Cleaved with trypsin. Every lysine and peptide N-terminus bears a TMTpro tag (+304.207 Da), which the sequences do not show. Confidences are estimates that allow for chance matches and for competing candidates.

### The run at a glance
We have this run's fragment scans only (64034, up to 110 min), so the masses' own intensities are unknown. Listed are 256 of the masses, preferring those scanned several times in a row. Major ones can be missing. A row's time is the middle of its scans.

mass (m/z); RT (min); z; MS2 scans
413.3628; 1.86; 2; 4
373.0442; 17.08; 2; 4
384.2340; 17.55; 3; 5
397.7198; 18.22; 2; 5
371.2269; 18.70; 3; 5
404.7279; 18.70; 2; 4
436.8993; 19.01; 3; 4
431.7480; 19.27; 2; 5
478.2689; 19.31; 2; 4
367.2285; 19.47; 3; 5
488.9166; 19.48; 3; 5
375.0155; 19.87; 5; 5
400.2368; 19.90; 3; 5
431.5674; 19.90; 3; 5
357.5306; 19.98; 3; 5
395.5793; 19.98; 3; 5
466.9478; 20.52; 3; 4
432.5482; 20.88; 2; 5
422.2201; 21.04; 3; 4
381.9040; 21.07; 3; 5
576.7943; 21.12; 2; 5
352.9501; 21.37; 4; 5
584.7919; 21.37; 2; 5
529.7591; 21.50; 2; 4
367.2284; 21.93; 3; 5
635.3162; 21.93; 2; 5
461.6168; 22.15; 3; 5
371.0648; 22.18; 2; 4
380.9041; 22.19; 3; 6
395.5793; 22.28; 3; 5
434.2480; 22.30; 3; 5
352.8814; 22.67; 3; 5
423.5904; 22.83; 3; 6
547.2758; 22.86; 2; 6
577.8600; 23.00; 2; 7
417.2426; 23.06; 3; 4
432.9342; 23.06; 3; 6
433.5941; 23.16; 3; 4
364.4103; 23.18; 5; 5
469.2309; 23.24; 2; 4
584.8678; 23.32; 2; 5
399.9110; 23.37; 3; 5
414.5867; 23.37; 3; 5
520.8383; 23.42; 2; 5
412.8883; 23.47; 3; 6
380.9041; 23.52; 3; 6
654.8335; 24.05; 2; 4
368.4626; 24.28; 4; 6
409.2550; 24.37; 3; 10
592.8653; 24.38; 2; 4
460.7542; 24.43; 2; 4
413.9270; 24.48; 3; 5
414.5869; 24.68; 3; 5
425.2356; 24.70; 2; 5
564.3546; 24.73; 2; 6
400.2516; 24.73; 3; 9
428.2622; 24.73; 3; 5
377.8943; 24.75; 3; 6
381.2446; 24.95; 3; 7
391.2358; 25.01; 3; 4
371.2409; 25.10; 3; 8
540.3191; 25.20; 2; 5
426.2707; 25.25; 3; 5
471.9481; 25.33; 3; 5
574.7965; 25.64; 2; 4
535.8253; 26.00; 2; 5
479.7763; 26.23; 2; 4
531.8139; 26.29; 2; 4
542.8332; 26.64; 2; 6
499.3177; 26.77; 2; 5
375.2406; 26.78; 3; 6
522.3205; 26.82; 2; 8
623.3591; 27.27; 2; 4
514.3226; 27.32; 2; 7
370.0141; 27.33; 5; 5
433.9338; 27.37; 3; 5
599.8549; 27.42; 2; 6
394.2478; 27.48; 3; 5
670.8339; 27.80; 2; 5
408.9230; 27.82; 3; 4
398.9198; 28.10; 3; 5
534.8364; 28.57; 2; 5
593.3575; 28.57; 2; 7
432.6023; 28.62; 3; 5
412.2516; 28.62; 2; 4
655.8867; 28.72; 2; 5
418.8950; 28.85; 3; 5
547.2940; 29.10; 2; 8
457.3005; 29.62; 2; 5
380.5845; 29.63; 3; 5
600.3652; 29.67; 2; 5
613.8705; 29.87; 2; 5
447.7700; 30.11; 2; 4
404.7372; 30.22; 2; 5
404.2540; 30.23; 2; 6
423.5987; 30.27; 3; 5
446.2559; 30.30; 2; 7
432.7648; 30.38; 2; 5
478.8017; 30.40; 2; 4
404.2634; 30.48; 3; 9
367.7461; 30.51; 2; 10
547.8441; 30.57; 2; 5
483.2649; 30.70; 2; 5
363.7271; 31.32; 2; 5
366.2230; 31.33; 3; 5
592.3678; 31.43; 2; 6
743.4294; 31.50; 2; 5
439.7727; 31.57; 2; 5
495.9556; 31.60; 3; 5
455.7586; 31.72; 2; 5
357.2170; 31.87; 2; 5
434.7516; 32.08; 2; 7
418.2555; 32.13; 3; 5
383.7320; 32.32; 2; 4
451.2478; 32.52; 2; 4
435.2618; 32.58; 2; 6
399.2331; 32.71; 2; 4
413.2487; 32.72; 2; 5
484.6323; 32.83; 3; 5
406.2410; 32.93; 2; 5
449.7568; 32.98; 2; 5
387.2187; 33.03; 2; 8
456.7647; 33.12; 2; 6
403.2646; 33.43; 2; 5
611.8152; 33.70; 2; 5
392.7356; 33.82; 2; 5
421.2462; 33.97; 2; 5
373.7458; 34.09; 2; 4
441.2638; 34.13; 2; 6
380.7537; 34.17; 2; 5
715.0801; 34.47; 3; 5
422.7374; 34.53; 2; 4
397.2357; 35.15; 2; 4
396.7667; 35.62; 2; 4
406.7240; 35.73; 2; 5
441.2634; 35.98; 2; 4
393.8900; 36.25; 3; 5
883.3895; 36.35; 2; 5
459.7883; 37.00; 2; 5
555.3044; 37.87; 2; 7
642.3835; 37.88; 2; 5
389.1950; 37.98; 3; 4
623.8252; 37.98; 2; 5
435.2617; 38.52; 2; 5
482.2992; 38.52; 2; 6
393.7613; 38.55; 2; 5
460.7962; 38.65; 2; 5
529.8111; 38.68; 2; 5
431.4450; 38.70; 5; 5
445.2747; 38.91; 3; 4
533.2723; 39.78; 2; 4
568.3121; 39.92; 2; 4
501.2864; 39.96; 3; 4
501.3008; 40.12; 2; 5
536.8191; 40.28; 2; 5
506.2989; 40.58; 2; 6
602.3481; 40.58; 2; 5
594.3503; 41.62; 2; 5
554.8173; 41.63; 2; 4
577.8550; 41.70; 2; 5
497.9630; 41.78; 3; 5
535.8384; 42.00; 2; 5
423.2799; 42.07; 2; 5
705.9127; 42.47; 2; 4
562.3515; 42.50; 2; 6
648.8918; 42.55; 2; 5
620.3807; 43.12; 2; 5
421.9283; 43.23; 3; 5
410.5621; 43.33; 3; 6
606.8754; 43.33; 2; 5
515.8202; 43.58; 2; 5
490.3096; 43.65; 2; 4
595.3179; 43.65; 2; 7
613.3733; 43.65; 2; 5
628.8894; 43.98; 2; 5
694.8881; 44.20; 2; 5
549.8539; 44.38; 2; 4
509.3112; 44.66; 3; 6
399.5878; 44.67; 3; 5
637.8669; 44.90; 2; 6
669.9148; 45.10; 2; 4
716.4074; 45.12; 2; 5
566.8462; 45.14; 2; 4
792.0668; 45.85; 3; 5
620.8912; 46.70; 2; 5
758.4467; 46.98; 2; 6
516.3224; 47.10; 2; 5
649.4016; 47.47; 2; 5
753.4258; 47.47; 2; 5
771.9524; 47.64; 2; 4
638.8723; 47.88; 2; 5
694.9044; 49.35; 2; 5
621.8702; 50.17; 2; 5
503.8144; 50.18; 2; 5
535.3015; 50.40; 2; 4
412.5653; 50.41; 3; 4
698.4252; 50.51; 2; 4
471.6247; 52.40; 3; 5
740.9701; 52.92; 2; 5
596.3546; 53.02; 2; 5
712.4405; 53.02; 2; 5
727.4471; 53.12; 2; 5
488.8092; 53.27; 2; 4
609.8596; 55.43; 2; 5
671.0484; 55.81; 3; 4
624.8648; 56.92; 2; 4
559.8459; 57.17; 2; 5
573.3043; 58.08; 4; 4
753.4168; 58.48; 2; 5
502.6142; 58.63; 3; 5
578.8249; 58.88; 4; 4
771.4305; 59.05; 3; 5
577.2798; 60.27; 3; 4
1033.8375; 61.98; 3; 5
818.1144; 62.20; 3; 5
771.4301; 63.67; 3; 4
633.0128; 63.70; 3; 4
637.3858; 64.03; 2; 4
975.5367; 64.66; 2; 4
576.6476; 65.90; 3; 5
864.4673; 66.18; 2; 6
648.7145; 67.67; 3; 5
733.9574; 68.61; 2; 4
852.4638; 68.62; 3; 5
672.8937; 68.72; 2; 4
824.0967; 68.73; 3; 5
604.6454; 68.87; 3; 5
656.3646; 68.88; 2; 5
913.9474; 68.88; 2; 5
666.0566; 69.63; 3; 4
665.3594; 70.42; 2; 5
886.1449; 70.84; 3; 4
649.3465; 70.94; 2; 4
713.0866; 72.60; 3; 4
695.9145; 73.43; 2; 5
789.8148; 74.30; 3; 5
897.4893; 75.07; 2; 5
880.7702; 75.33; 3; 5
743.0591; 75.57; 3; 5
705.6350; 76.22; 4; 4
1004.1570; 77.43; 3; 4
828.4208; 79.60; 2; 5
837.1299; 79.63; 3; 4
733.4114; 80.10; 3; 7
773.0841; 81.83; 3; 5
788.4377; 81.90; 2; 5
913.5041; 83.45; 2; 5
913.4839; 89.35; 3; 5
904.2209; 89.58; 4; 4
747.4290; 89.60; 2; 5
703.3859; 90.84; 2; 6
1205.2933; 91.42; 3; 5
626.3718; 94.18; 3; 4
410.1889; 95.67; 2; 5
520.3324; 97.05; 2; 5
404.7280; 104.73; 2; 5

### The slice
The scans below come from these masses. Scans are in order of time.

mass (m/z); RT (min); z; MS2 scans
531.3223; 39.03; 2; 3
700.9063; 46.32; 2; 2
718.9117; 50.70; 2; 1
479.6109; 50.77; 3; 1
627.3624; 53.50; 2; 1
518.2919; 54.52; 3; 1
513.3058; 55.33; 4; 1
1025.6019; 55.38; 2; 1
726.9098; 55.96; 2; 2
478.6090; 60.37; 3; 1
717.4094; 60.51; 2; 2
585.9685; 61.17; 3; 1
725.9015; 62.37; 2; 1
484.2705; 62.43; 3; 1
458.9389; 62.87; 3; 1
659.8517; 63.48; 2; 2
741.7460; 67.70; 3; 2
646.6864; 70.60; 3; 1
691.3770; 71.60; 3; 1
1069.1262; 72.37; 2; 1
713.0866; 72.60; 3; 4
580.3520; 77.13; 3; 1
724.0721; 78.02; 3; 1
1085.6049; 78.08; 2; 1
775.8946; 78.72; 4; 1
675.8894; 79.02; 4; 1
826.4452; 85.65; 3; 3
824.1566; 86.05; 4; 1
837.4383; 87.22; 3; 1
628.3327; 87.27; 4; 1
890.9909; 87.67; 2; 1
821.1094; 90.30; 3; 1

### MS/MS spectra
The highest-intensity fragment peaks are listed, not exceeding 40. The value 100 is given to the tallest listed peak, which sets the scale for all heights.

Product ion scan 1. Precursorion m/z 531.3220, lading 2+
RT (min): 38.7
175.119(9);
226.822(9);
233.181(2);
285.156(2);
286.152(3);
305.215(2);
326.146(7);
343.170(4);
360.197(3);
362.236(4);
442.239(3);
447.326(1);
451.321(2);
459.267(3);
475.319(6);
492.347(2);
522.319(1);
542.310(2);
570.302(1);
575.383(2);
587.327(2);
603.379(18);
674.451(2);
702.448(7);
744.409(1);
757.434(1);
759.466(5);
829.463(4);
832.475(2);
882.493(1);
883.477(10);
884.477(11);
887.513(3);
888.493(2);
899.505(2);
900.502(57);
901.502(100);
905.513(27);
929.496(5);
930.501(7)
Ion assignments: {"175.12": "y1", "360.20": "y3", "459.27": "y4", "587.33": "y5", "362.24": "b1", "475.32": "b2", "603.38": "b3", "702.45": "b4", "759.47": "b5", "286.15": "y2-NH3", "343.17": "y3-NH3", "442.24": "y4-NH3", "570.30": "y5-NH3", "447.33": "a2", "575.38": "a3", "674.45": "a4", "522.32": "precursor-H2O^2+", "285.16": "internal QVG", "305.22": "tag ion"}
Putative IDs:
1. GLQVGQR [99%]

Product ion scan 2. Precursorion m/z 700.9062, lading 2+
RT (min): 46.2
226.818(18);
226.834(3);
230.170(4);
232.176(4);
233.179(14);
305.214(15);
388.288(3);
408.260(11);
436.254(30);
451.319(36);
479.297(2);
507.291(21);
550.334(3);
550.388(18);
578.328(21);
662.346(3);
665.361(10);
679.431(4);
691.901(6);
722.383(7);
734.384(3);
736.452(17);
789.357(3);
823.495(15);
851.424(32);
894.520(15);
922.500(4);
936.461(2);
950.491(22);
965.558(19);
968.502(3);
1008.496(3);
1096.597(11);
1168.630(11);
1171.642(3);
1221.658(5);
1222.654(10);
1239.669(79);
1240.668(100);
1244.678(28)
Ion assignments: {"451.32": "y1", "550.39": "y2", "679.43": "y3", "736.45": "y4", "823.50": "y5", "578.33": "b2", "665.36": "b3", "722.38": "b4", "851.42": "b5", "950.49": "b6", "550.33": "a2", "922.50": "a6", "691.90": "precursor-H2O^2+", "305.21": "tag ion"}
Putative IDs:
1. SWSGEVK [30%]
2. SWSEGVK [15%]

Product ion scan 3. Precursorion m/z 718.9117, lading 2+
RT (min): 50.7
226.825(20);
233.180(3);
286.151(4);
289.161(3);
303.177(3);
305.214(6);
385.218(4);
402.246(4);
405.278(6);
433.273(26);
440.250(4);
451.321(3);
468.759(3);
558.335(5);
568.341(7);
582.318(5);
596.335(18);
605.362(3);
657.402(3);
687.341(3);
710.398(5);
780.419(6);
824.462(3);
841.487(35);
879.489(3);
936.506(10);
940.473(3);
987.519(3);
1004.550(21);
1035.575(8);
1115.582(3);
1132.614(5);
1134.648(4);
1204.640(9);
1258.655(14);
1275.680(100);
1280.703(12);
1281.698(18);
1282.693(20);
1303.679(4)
Ion assignments: {"303.18": "y2", "402.25": "y3", "558.34": "y5", "657.40": "y6", "841.49": "y8", "1004.55": "y9", "433.27": "b1", "596.34": "b2", "780.42": "b4", "879.49": "b5", "936.51": "b6", "1035.58": "b7", "1134.65": "b8", "286.15": "y2-NH3", "385.22": "y3-NH3", "824.46": "y8-NH3", "987.52": "y9-NH3", "405.28": "a1", "568.34": "a2", "710.40": "precursor-NH3^2+", "440.25": "internal PSVGV", "305.21": "tag ion"}
Putative IDs:
1. QYPSVGVVQR [99%]

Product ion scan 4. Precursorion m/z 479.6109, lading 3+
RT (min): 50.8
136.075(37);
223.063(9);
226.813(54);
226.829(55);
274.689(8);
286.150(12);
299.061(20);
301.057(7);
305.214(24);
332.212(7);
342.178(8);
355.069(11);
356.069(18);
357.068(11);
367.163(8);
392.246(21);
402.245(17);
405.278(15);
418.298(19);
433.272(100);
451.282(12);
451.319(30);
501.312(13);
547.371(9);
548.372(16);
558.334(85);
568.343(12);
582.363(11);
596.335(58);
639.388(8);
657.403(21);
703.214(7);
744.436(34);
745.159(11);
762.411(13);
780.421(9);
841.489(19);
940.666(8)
Same neutral mass as scan 3, at another charge and at about the same time. Recurring here: scan 3's b1, b2, b4, y3, y5, y6 and y8.
Ion assignments: {"402.25": "y3", "501.31": "y4", "558.33": "y5", "657.40": "y6", "744.44": "y7", "841.49": "y8", "433.27": "b1", "596.34": "b2", "780.42": "b4", "286.15": "y2-NH3", "762.41": "b4-H2O", "405.28": "a1", "568.34": "a2", "136.08": "imm. Y", "305.21": "tag ion"}
Putative IDs:
1. QYPSVGVVQR [99%]

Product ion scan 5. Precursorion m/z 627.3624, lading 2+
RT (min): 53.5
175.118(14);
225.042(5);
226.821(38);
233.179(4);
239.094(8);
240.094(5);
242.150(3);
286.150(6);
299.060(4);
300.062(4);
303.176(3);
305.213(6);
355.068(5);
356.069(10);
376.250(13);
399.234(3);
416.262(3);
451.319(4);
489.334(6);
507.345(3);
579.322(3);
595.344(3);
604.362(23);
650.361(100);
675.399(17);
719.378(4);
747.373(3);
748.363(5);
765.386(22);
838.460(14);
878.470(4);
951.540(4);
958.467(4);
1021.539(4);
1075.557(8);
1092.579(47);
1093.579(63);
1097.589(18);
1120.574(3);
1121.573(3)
Ion assignments: {"175.12": "y1", "303.18": "y2", "416.26": "y3", "579.32": "y4", "650.36": "y5", "765.39": "y6", "878.47": "y7", "376.25": "b1", "489.33": "b2", "604.36": "b3", "675.40": "b4", "838.46": "b5", "951.54": "b6", "286.15": "y2-NH3", "399.23": "y3-NH3", "748.36": "y6-NH3", "242.15": "internal LQ", "305.21": "tag ion"}
Putative IDs:
1. ALN[+0.9840]AYLQR [99%]

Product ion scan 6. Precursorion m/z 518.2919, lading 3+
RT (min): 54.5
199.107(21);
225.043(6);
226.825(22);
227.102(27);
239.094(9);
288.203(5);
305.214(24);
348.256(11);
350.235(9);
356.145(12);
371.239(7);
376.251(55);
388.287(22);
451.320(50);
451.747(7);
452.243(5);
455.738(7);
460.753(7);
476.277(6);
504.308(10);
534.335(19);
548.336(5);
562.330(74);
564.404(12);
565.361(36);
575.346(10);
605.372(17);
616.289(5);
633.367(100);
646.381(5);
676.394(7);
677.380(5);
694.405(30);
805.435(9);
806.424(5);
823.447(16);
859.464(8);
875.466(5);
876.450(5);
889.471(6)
Ion assignments: {"451.32": "y1", "565.36": "y2", "694.41": "y3", "823.45": "y4", "460.75": "y5^2+", "376.25": "b1", "562.33": "b2", "633.37": "b3", "859.46": "b5", "548.34": "y2-NH3", "676.39": "y3-H2O", "677.38": "y3-NH3", "805.44": "y4-H2O", "806.42": "y4-NH3", "451.75": "y5-H2O^2+", "452.24": "y5-NH3^2+", "348.26": "a1", "534.34": "a2", "605.37": "a3", "199.11": "internal PE-CO", "227.10": "internal PE", "356.15": "internal PEE", "305.21": "tag ion"}
Putative IDs:
1. AWAPEENK [99%]

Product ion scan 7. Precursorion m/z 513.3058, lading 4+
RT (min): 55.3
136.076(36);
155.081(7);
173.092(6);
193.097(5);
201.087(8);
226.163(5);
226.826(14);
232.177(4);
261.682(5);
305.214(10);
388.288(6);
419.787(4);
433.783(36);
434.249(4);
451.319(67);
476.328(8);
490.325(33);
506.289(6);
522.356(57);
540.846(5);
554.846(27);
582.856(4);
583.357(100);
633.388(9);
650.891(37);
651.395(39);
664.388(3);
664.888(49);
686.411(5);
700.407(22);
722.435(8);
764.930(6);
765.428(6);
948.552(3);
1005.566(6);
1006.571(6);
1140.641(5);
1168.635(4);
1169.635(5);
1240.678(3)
Ion assignments: {"451.32": "y1", "226.16": "y1^2+", "522.36": "y2", "261.68": "y2^2+", "651.40": "y3", "722.44": "y4", "433.78": "b2^2+", "490.33": "b3^2+", "554.85": "b4^2+", "583.36": "b5^2+", "664.89": "b6^2+", "700.41": "b7^2+", "764.93": "b8^2+", "633.39": "y3-H2O", "173.09": "internal AE-CO", "201.09": "internal AE", "136.08": "imm. Y", "305.21": "tag ion", "765.43": "b8^2+ iso1"}
Putative IDs:
1. EKLEGYAEAK [99%]

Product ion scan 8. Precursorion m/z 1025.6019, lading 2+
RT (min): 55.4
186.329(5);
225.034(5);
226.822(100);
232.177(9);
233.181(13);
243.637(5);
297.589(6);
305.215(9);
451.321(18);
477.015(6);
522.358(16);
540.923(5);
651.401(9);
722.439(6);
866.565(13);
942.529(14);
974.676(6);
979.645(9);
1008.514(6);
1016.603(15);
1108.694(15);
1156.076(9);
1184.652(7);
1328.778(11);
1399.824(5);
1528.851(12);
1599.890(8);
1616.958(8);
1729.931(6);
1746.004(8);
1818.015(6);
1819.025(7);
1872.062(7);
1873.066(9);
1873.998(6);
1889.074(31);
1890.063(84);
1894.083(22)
The same neutral mass as scan 7, at another charge and at about the same time. Recurring here: scan 7's y1, y2, y3 and y4.
Ion assignments: {"451.32": "y1", "522.36": "y2", "651.40": "y3", "722.44": "y4", "942.53": "y6", "1184.65": "y8", "1616.96": "y9", "866.57": "b2", "979.65": "b3", "1108.69": "b4", "1328.78": "b6", "1399.82": "b7", "1528.85": "b8", "1599.89": "b9", "1016.60": "precursor-H2O^2+", "305.22": "tag ion"}
Putative IDs:
1. EKLEGYAEAK [99%]

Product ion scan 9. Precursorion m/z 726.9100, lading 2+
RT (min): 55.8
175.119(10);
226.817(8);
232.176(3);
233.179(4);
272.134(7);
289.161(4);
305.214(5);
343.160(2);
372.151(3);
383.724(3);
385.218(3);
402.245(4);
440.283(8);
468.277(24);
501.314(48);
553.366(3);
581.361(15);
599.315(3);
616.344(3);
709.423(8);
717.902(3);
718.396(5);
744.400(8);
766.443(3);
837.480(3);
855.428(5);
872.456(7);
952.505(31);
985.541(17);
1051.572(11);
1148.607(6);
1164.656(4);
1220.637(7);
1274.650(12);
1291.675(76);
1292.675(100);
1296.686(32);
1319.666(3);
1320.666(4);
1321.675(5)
Ion assignments: {"175.12": "y1", "289.16": "y2", "402.25": "y3", "501.31": "y4", "616.34": "y5", "744.40": "y7", "872.46": "y8", "985.54": "y9", "468.28": "b1", "581.36": "b2", "709.42": "b3", "766.44": "b4", "837.48": "b5", "952.51": "b6", "1051.57": "b7", "1164.66": "b8", "272.13": "y2-NH3", "385.22": "y3-NH3", "599.32": "y5-NH3", "855.43": "y8-NH3", "440.28": "a1", "553.37": "a2", "717.90": "precursor-H2O^2+", "718.40": "precursor-NH3^2+", "343.16": "internal GADV", "372.15": "internal QGAD", "305.21": "tag ion"}
Putative IDs:
1. YIQGADVINR [99%]

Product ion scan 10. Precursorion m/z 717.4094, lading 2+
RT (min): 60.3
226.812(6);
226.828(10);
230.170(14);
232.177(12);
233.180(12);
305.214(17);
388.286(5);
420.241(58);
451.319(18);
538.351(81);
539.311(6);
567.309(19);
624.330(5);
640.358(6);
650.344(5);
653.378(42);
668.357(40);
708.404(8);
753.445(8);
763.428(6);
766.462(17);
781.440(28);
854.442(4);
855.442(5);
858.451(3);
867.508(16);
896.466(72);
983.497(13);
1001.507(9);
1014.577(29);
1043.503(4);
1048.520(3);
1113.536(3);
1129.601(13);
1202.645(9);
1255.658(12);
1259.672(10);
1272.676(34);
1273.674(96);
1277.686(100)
Ion assignments: {"451.32": "y1", "538.35": "y2", "653.38": "y3", "766.46": "y4", "867.51": "y5", "1014.58": "y6", "420.24": "b1", "567.31": "b2", "668.36": "b3", "781.44": "b4", "896.47": "b5", "983.50": "b6", "650.34": "b3-H2O", "763.43": "b4-H2O", "539.31": "a2", "640.36": "a3", "753.45": "a4", "708.40": "precursor-H2O^2+", "305.21": "tag ion"}
Putative IDs:
1. DFTIDSK [99%]

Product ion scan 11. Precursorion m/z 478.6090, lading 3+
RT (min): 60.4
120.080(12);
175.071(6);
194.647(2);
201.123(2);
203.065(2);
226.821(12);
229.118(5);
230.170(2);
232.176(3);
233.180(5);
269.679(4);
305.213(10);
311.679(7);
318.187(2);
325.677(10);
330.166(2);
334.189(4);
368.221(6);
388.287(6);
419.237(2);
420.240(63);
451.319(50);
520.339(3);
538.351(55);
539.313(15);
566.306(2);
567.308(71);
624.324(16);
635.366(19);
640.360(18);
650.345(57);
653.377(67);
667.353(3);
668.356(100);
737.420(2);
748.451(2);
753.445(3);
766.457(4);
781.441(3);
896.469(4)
The same neutral mass as scan 10, in a different charge state and at about the same time. Recurring here: scan 10's b2, b3, b4, b5, y1, y2, y3 and y4.
Ion assignments: {"451.32": "y1", "538.35": "y2", "269.68": "y2^2+", "653.38": "y3", "766.46": "y4", "420.24": "b1", "567.31": "b2", "668.36": "b3", "781.44": "b4", "896.47": "b5", "520.34": "y2-H2O", "635.37": "y3-H2O", "318.19": "y3-H2O^2+", "748.45": "y4-H2O", "650.35": "b3-H2O", "539.31": "a2", "640.36": "a3", "753.45": "a4", "175.07": "internal DS-CO", "201.12": "internal ID-CO", "203.07": "internal DS", "229.12": "internal ID", "330.17": "internal TID", "120.08": "imm. F", "305.21": "tag ion"}
Putative IDs:
1. DFTIDSK [99%]

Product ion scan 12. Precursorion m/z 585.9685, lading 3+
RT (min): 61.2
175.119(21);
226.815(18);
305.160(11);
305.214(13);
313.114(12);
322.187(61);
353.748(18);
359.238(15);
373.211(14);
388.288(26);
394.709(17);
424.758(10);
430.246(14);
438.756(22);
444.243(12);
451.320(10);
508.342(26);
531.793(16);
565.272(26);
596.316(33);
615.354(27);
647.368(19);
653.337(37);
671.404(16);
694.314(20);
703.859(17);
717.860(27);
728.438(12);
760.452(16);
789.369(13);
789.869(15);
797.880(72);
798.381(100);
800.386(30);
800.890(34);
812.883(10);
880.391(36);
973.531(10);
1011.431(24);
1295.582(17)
Ion assignments: {"175.12": "y1", "322.19": "y2", "565.27": "y4", "694.31": "y5", "880.39": "y6", "1011.43": "y7", "1295.58": "y10", "438.76": "b5^2+", "531.79": "b6^2+", "596.32": "b7^2+", "653.34": "b8^2+", "717.86": "b9^2+", "305.16": "y2-NH3", "615.35": "b3-NH3", "728.44": "b4-NH3", "430.25": "b5-NH3^2+", "305.21": "tag ion"}
Putative IDs:
1. RGNIMWENEFR [99%]

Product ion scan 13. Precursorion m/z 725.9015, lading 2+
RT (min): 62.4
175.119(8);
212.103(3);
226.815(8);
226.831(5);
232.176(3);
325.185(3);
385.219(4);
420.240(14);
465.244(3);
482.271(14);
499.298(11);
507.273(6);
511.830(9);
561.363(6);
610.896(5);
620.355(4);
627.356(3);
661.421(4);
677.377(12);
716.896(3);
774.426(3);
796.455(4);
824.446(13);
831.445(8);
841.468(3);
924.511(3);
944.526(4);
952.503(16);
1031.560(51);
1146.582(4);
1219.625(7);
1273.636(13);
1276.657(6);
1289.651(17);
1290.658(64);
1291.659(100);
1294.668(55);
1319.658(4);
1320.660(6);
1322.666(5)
Ion assignments: {"175.12": "y1", "499.30": "y4", "627.36": "y5", "774.43": "y6", "831.45": "y7", "944.53": "y8", "1031.56": "y9", "420.24": "b1", "507.27": "b2", "620.36": "b3", "677.38": "b4", "824.45": "b5", "952.50": "b6", "385.22": "y3-NH3", "482.27": "y4-NH3", "1146.58": "b8-NH3", "796.46": "a5", "924.51": "a6", "716.90": "precursor-H2O^2+", "325.19": "internal PNL"}
Putative IDs:
1. DSLGFQPNLR [99%]

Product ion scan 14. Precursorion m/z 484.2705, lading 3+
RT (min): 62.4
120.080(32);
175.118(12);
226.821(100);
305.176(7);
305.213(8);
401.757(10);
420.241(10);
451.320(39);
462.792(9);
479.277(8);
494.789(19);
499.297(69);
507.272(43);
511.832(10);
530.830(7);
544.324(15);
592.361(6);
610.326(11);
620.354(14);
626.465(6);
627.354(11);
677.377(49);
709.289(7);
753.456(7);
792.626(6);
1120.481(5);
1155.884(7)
Same neutral mass as scan 13, in a different charge state and at about the same time. Recurring here: scan 13's b1, b2, b3, b4, y1, y4 and y5.
Ion assignments: {"175.12": "y1", "499.30": "y4", "627.35": "y5", "420.24": "b1", "507.27": "b2", "620.35": "b3", "677.38": "b4", "610.33": "y5-NH3", "479.28": "a2", "592.36": "a3", "120.08": "imm. F", "305.21": "tag ion"}
Putative IDs:
1. DSLGFQPNLR [99%]

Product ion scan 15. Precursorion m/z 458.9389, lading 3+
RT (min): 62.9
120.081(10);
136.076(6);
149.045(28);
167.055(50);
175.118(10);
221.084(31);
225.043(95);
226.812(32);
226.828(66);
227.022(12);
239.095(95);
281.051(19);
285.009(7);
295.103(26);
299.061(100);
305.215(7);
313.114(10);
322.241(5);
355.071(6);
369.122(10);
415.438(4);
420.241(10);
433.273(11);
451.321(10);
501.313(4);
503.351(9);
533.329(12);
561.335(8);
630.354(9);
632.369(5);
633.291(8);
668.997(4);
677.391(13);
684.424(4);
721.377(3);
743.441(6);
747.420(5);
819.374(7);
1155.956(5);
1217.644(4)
Ion assignments: {"175.12": "y1", "501.31": "y4", "630.35": "y5", "743.44": "y6", "433.27": "b1", "561.34": "b2", "632.37": "b3", "533.33": "a2", "305.22": "tag ion"}
Putative IDs:
1. QQALENLVR [90%]

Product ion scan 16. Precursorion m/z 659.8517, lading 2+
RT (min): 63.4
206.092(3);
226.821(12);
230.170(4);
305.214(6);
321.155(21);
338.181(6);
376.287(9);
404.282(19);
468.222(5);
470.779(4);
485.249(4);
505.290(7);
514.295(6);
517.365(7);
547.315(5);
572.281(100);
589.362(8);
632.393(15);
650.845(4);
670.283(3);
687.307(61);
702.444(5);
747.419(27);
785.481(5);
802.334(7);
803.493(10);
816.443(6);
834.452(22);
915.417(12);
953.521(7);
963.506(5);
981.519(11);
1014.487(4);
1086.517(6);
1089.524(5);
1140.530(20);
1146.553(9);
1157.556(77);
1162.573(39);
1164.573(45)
Ion assignments: {"338.18": "y2", "485.25": "y3", "572.28": "y4", "687.31": "y5", "802.33": "y6", "915.42": "y7", "404.28": "b1", "517.37": "b2", "632.39": "b3", "747.42": "b4", "834.45": "b5", "981.52": "b6", "321.16": "y2-NH3", "468.22": "y3-NH3", "670.28": "y5-NH3", "816.44": "b5-H2O", "963.51": "b6-H2O", "376.29": "a1", "953.52": "a6", "650.85": "precursor-H2O^2+", "305.21": "tag ion"}
Putative IDs:
1. VIDDSFYR [99%]

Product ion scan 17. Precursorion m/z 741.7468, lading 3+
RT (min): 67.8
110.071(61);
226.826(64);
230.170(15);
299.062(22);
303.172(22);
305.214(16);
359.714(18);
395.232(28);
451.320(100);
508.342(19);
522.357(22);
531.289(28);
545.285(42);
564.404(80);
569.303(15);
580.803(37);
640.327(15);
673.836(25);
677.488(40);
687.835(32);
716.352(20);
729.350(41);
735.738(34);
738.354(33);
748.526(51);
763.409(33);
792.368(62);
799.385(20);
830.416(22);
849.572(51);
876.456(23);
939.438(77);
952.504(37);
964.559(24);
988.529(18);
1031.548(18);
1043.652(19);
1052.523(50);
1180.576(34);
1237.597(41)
Ion assignments: {"451.32": "y1", "564.40": "y2", "677.49": "y3", "748.53": "y4", "849.57": "y5", "1043.65": "y7", "792.37": "b4", "939.44": "b5", "1052.52": "b6", "1180.58": "b7", "1237.60": "b8", "687.84": "b9^2+", "738.35": "b10^2+", "830.42": "b12^2+", "545.29": "b2-NH3", "729.35": "b10-H2O^2+", "735.74": "precursor-H2O^3+", "110.07": "imm. H", "305.21": "tag ion"}
Putative IDs:
1. QEDDFIQGHTALLK [99%]

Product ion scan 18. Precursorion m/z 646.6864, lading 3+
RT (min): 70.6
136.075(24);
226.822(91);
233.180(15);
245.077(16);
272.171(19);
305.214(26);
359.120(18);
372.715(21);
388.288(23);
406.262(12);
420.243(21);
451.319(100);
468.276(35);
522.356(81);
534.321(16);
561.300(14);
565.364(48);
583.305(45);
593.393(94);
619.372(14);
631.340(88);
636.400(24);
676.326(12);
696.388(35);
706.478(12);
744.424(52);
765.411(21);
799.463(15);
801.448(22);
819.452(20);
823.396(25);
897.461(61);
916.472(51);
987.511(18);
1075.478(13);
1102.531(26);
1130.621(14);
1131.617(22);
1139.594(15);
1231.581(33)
Ion assignments: {"451.32": "y1", "565.36": "y2", "636.40": "y3", "799.46": "y4", "420.24": "b1", "583.31": "b2", "696.39": "b3", "897.46": "b5", "1139.59": "b7", "619.37": "y3-NH3", "765.41": "b4-H2O", "136.08": "imm. Y", "305.21": "tag ion"}
Putative IDs:
1. N[+0.9840]YLSNLEYANK [99%]

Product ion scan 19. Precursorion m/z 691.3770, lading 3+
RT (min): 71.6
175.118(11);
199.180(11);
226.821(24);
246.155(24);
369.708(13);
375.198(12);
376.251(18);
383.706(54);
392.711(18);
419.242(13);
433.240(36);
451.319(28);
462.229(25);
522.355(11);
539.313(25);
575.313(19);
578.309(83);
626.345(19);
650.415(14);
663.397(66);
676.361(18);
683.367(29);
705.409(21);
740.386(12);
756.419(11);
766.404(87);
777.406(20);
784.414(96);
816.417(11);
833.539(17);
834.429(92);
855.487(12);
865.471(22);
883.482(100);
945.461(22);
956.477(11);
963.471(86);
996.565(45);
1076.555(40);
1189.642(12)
Ion assignments: {"175.12": "y1", "246.16": "y2", "375.20": "y3", "462.23": "y4", "575.31": "y5", "676.36": "y6", "777.41": "y7", "834.43": "y8", "963.47": "y9", "1076.56": "y10", "1189.64": "y11", "376.25": "b1", "539.31": "b2", "626.35": "b3", "683.37": "b4", "784.41": "b5", "883.48": "b6", "996.57": "b7", "816.42": "y8-H2O", "945.46": "y9-H2O", "766.40": "b5-H2O", "865.47": "b6-H2O", "756.42": "a5", "855.49": "a6"}
Putative IDs:
1. AYSGTVLIEGTTLSEAR [99%]

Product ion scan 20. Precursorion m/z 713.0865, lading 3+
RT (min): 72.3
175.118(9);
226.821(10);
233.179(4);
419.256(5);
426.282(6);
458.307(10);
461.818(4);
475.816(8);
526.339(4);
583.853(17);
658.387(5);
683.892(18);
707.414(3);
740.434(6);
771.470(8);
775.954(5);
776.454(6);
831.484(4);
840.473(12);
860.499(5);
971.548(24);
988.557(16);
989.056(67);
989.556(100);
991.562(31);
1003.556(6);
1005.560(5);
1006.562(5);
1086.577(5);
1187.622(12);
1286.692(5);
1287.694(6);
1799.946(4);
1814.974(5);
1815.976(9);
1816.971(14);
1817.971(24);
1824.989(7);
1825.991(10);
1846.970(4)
Ion assignments: {"175.12": "y1", "458.31": "y4", "658.39": "y6", "771.47": "y7", "971.55": "y9", "1086.58": "y10", "1187.62": "y11", "1286.69": "y12", "419.26": "b1", "426.28": "b2^2+", "475.82": "b3^2+", "526.34": "b4^2+", "583.85": "b5^2+", "683.89": "b7^2+", "740.43": "b8^2+", "775.95": "b9^2+", "840.47": "b10^2+", "707.41": "precursor-NH3^3+", "776.45": "b9^2+ iso1", "1287.69": "y12 iso1"}
Putative IDs:
1. NKVTDAEIAEVLAR [99%]

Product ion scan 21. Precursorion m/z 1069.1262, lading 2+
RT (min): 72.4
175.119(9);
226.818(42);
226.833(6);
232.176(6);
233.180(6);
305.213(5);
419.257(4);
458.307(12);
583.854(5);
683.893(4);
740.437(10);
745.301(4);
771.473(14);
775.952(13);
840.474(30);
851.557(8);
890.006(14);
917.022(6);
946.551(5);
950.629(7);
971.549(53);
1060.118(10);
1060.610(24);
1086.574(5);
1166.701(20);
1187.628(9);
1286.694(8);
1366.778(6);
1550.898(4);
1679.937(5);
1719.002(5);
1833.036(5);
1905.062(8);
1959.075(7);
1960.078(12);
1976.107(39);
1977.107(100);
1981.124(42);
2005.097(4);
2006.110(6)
The same neutral mass as scan 20, in a different charge state and at about the same time. The peaks in common include that scan's b10^2+, y1, y4, y7, y9, y10, y11 and y12.
Ion assignments: {"175.12": "y1", "458.31": "y4", "771.47": "y7", "971.55": "y9", "1086.57": "y10", "1187.63": "y11", "1286.69": "y12", "1719.00": "y13", "419.26": "b1", "851.56": "b2", "950.63": "b3", "1166.70": "b5", "1366.78": "b7", "683.89": "b7^2+", "740.44": "b8^2+", "1550.90": "b9", "775.95": "b9^2+", "1679.94": "b10", "840.47": "b10^2+", "890.01": "b11^2+", "946.55": "b12^2+", "1060.12": "precursor-H2O^2+", "1060.61": "precursor-NH3^2+", "305.21": "tag ion"}
Putative IDs:
1. NKVTDAEIAEVLAR [99%]

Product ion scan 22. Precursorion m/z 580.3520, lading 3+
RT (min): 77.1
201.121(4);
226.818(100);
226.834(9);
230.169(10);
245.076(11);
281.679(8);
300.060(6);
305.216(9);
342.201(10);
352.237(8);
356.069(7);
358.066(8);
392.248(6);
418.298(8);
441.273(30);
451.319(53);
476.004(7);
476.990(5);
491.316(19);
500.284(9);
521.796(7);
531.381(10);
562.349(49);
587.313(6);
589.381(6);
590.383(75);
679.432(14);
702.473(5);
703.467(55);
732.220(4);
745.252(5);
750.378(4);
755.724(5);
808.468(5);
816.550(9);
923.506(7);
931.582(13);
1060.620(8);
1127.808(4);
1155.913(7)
Ion assignments: {"451.32": "y1", "679.43": "y3", "808.47": "y4", "923.51": "y5", "392.25": "b1", "491.32": "b2", "590.38": "b3", "703.47": "b4", "816.55": "b5", "931.58": "b6", "1060.62": "b7", "562.35": "y2-H2O", "281.68": "y2-H2O^2+", "245.08": "internal DE", "342.20": "internal LLD", "441.27": "internal VLLD", "305.22": "tag ion"}
Putative IDs:
1. SVVLLDEVEK [99%]

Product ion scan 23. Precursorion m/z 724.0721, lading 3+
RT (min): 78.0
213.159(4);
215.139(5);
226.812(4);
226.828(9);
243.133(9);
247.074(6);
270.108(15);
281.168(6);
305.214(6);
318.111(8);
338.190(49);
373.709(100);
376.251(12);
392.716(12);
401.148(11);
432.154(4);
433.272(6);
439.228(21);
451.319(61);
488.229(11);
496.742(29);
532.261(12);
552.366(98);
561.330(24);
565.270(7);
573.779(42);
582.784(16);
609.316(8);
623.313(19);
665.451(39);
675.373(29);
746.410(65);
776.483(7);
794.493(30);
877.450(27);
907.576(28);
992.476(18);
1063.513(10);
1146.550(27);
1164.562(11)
Ion assignments: {"451.32": "y1", "552.37": "y2", "665.45": "y3", "794.49": "y4", "907.58": "y5", "376.25": "b1", "433.27": "b2", "561.33": "b3", "675.37": "b4", "746.41": "b5", "877.45": "b6", "992.48": "b7", "1063.51": "b8", "1164.56": "b9", "776.48": "y4-H2O", "1146.55": "b9-H2O", "213.16": "internal VL", "215.14": "internal IT", "243.13": "internal LE", "247.07": "internal MD", "318.11": "internal AMD", "432.15": "internal NAMD", "305.21": "tag ion"}
Putative IDs:
1. AGQNAMDATVLEITK [99%]

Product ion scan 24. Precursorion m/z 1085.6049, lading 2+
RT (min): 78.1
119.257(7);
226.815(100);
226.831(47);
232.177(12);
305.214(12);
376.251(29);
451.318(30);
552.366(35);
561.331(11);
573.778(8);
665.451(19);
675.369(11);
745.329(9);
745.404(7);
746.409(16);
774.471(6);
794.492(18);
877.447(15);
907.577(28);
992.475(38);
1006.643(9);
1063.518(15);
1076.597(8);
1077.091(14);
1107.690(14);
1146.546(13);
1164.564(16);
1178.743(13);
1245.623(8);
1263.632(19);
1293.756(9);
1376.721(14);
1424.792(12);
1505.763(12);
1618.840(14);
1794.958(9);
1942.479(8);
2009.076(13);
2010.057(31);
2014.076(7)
The same neutral mass as scan 23, at another charge and at about the same time. Recurring here: that scan's b7, b8, b9, y1, y2, y3, y4 and y5.
Ion assignments: {"451.32": "y1", "552.37": "y2", "665.45": "y3", "794.49": "y4", "907.58": "y5", "1006.64": "y6", "1107.69": "y7", "1293.76": "y9", "1424.79": "y10", "1794.96": "y14", "376.25": "b1", "561.33": "b3", "675.37": "b4", "746.41": "b5", "877.45": "b6", "992.48": "b7", "1063.52": "b8", "1164.56": "b9", "1263.63": "b10", "1376.72": "b11", "1505.76": "b12", "1618.84": "b13", "1146.55": "b9-H2O", "1245.62": "b10-H2O", "1076.60": "precursor-H2O^2+", "1077.09": "precursor-NH3^2+", "305.21": "tag ion"}
Putative IDs:
1. AGQNAMDATVLEITK [99%]

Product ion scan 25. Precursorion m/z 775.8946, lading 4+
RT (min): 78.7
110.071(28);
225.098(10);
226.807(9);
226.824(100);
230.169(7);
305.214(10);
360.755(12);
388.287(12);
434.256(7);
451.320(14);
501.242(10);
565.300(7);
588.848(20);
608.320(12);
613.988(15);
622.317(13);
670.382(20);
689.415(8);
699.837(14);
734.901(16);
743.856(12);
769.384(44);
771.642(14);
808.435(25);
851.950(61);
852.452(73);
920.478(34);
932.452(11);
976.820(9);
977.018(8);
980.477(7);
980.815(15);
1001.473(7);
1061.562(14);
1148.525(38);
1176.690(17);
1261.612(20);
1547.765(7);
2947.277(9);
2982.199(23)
Ion assignments: {"451.32": "y1", "360.76": "y3^2+", "1176.69": "y7", "588.85": "y7^2+", "670.38": "y8^2+", "734.90": "y9^2+", "808.44": "y10^2+", "851.95": "y11^2+", "920.48": "y12^2+", "613.99": "y12^3+", "977.02": "y13^2+", "434.26": "b1", "565.30": "b2", "622.32": "b3", "769.38": "b4", "932.45": "b5", "1148.53": "b7", "1261.61": "b8", "699.84": "b9^2+", "1001.47": "b6-H2O", "771.64": "precursor-NH3^4+", "225.10": "internal HS", "110.07": "imm. H", "305.21": "tag ion", "852.45": "y11^2+ iso1"}
Putative IDs:
1. EMGFYSEIHSFEYPTEEIRK [99%]

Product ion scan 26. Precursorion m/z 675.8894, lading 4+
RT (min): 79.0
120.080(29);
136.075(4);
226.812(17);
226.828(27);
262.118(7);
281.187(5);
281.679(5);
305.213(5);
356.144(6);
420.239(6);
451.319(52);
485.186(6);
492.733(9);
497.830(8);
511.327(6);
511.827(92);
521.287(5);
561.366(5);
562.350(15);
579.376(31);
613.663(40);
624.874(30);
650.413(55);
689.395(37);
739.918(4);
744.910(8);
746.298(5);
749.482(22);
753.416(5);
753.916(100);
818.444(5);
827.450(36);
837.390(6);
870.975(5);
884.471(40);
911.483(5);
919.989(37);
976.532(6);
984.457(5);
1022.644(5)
Ion assignments: {"451.32": "y1", "579.38": "y2", "650.41": "y3", "749.48": "y4", "420.24": "b1", "1022.64": "b4", "511.83": "b4^2+", "624.87": "b6^2+", "689.40": "b7^2+", "753.92": "b8^2+", "827.45": "b9^2+", "884.47": "b10^2+", "919.99": "b11^2+", "976.53": "b12^2+", "561.37": "y2-H2O", "562.35": "y2-NH3", "281.68": "y2-NH3^2+", "744.91": "b8-H2O^2+", "818.44": "b9-H2O^2+", "911.48": "b11-NH3^2+", "262.12": "internal FN", "356.14": "internal PEE", "485.19": "internal PEEE", "746.30": "internal PEEEFN", "120.08": "imm. F", "305.21": "tag ion"}
Putative IDs:
1. DKGLPEEEFNALVAQK [99%]

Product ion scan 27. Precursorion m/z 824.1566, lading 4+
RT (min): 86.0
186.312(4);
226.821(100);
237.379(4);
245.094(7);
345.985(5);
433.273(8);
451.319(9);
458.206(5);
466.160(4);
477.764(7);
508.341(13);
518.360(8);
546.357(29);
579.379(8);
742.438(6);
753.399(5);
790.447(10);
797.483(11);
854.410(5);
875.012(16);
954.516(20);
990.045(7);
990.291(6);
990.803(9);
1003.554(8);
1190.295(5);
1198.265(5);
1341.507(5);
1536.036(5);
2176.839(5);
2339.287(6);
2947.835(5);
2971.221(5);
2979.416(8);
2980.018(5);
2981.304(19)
Ion assignments: {"451.32": "y1", "508.34": "y2", "579.38": "y3", "742.44": "y4", "954.52": "y6", "477.76": "y6^2+", "433.27": "b2", "546.36": "b3", "790.45": "b5", "1003.55": "b7", "518.36": "a3", "458.21": "internal PM[+15.9949]VN"}
Putative IDs:
1. AGIPM[+15.9949]VNPVDDDGMFTMEVPDYAGK [90%]

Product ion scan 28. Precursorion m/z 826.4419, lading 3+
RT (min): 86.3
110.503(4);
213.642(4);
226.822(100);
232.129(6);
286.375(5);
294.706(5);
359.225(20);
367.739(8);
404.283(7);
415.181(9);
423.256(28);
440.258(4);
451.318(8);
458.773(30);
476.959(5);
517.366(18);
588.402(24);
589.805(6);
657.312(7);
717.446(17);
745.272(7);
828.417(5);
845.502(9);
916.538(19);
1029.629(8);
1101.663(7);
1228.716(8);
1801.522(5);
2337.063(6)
Ion assignments: {"232.13": "y2", "404.28": "b1", "517.37": "b2", "588.40": "b3", "717.45": "b4", "845.50": "b5", "916.54": "b6", "1029.63": "b7", "1228.72": "b9", "415.18": "internal PTTD", "657.31": "internal PTTDEL"}
Putative IDs:
1. VLAEQALAQPTTDELM[+15.9949]TLVN [85%]

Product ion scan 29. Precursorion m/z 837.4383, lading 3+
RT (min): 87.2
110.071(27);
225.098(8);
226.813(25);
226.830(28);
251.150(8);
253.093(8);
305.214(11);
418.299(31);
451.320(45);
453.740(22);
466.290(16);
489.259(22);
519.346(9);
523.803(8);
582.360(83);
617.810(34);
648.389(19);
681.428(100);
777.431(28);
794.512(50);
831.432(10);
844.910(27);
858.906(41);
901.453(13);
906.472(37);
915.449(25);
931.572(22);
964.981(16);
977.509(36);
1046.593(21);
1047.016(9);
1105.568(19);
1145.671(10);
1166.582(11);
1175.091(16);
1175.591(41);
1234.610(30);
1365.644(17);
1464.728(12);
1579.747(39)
Ion assignments: {"451.32": "y1", "582.36": "y2", "681.43": "y3", "794.51": "y4", "931.57": "y5", "466.29": "y5^2+", "1046.59": "y6", "523.80": "y6^2+", "1145.67": "y7", "1047.02": "y15^2+", "418.30": "b1", "519.35": "b2", "648.39": "b3", "777.43": "b4", "906.47": "b5", "977.51": "b6", "1105.57": "b7", "1234.61": "b8", "1365.64": "b9", "1464.73": "b10", "1579.75": "b11", "858.91": "b12^2+", "915.45": "b13^2+", "964.98": "b14^2+", "831.43": "precursor-H2O^3+", "225.10": "internal DH-CO", "251.15": "internal HL", "253.09": "internal DH", "110.07": "imm. H", "305.21": "tag ion"}
Putative IDs:
1. ITEQ[+0.9840]EAQEMVDHLVMK [99%]

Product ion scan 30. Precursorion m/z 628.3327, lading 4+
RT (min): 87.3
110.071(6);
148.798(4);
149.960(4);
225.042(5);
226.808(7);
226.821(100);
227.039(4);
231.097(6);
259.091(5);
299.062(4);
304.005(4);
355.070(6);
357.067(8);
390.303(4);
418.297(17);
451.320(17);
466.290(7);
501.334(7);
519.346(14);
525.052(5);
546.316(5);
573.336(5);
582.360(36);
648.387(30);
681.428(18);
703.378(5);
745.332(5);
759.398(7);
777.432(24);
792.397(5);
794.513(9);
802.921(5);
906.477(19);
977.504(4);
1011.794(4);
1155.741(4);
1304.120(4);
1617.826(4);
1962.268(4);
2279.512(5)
The same neutral mass as scan 29, in a different charge state and at about the same time. The peaks in common include scan 29's b4, b5, b6, y1, y2, y3, y4 and y5^2+.
Ion assignments: {"451.32": "y1", "582.36": "y2", "681.43": "y3", "794.51": "y4", "466.29": "y5^2+", "573.34": "y7^2+", "703.38": "y9^2+", "802.92": "y11^2+", "418.30": "b1", "519.35": "b2", "648.39": "b3", "777.43": "b4", "906.48": "b5", "977.50": "b6", "501.33": "b2-H2O", "390.30": "a1", "231.10": "internal TE", "259.09": "internal EQ[+0.9840]", "110.07": "imm. H"}
Putative IDs:
1. ITEQ[+0.9840]EAQEMVDHLVMK [99%]

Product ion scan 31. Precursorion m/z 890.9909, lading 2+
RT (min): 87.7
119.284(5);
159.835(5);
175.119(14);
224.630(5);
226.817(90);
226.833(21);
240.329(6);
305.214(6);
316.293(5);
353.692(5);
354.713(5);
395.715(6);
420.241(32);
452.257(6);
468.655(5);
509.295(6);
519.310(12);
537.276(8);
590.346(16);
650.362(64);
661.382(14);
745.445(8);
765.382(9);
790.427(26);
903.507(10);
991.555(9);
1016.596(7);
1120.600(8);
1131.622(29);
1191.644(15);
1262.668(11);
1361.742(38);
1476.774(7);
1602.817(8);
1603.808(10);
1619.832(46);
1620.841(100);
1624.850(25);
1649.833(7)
Ion assignments: {"175.12": "y1", "537.28": "y4", "650.36": "y5", "765.38": "y6", "991.56": "y8", "1120.60": "y9", "1191.64": "y10", "1262.67": "y11", "1361.74": "y12", "420.24": "b1", "519.31": "b2", "590.35": "b3", "661.38": "b4", "790.43": "b5", "903.51": "b6", "1016.60": "b7", "1131.62": "b8", "305.21": "tag ion"}
Putative IDs:
1. DVAAELLDIYAQR [99%]

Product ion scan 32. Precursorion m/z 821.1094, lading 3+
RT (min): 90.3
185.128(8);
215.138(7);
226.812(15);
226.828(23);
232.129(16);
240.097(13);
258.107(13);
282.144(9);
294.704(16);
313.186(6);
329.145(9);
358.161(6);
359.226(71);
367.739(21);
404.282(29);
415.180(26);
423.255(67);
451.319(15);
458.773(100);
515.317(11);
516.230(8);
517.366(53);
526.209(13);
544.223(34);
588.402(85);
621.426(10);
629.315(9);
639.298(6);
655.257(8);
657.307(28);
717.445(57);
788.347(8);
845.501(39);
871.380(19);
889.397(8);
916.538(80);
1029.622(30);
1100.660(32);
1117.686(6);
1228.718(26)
Compared with scan 28, the neutral mass is about 16.00 Da lighter. The peaks in common include scan 28's b2, b3, b4, b5, b6, b7, b9 and y2.
Ion assignments: {"232.13": "y2", "404.28": "b1", "517.37": "b2", "588.40": "b3", "717.45": "b4", "845.50": "b5", "916.54": "b6", "1029.62": "b7", "1100.66": "b8", "1228.72": "b9", "185.13": "internal LA", "215.14": "internal TL", "240.10": "internal EQ-H2O", "258.11": "internal EQ", "313.19": "internal QAL", "329.15": "internal AEQ", "358.16": "internal DEL", "415.18": "internal PTTD", "544.22": "internal PTTDE", "657.31": "internal PTTDEL"}
Putative IDs:
1. VLAEQALAQPTTDELMTLVN [99%]

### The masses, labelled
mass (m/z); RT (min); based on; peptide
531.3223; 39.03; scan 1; GLQVGQR
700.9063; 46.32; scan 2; SWSGEVK (only a guess)
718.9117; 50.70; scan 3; QYPSVGVVQR
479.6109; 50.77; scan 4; QYPSVGVVQR
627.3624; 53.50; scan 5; ALN[+0.9840]AYLQR
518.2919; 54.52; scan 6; AWAPEENK
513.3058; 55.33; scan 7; EKLEGYAEAK
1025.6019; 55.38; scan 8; EKLEGYAEAK
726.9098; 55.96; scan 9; YIQGADVINR
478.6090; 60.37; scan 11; DFTIDSK
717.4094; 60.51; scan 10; DFTIDSK
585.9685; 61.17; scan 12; RGNIMWENEFR
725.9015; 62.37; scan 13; DSLGFQPNLR
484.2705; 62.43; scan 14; DSLGFQPNLR
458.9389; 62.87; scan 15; QQALENLVR
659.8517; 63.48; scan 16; VIDDSFYR
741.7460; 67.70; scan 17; QEDDFIQGHTALLK
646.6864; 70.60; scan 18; N[+0.9840]YLSNLEYANK
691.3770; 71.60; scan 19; AYSGTVLIEGTTLSEAR
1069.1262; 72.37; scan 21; NKVTDAEIAEVLAR
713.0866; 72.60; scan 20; NKVTDAEIAEVLAR
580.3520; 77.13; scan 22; SVVLLDEVEK
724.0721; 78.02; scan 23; AGQNAMDATVLEITK
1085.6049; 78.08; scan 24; AGQNAMDATVLEITK
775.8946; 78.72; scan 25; EMGFYSEIHSFEYPTEEIRK
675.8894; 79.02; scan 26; DKGLPEEEFNALVAQK
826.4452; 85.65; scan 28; VLAEQALAQPTTDELM[+15.9949]TLVN
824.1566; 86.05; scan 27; AGIPM[+15.9949]VNPVDDDGMFTMEVPDYAGK
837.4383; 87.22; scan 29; ITEQ[+0.9840]EAQEMVDHLVMK
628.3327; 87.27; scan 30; ITEQ[+0.9840]EAQEMVDHLVMK
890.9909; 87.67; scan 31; DVAAELLDIYAQR
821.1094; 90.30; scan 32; VLAEQALAQPTTDELMTLVN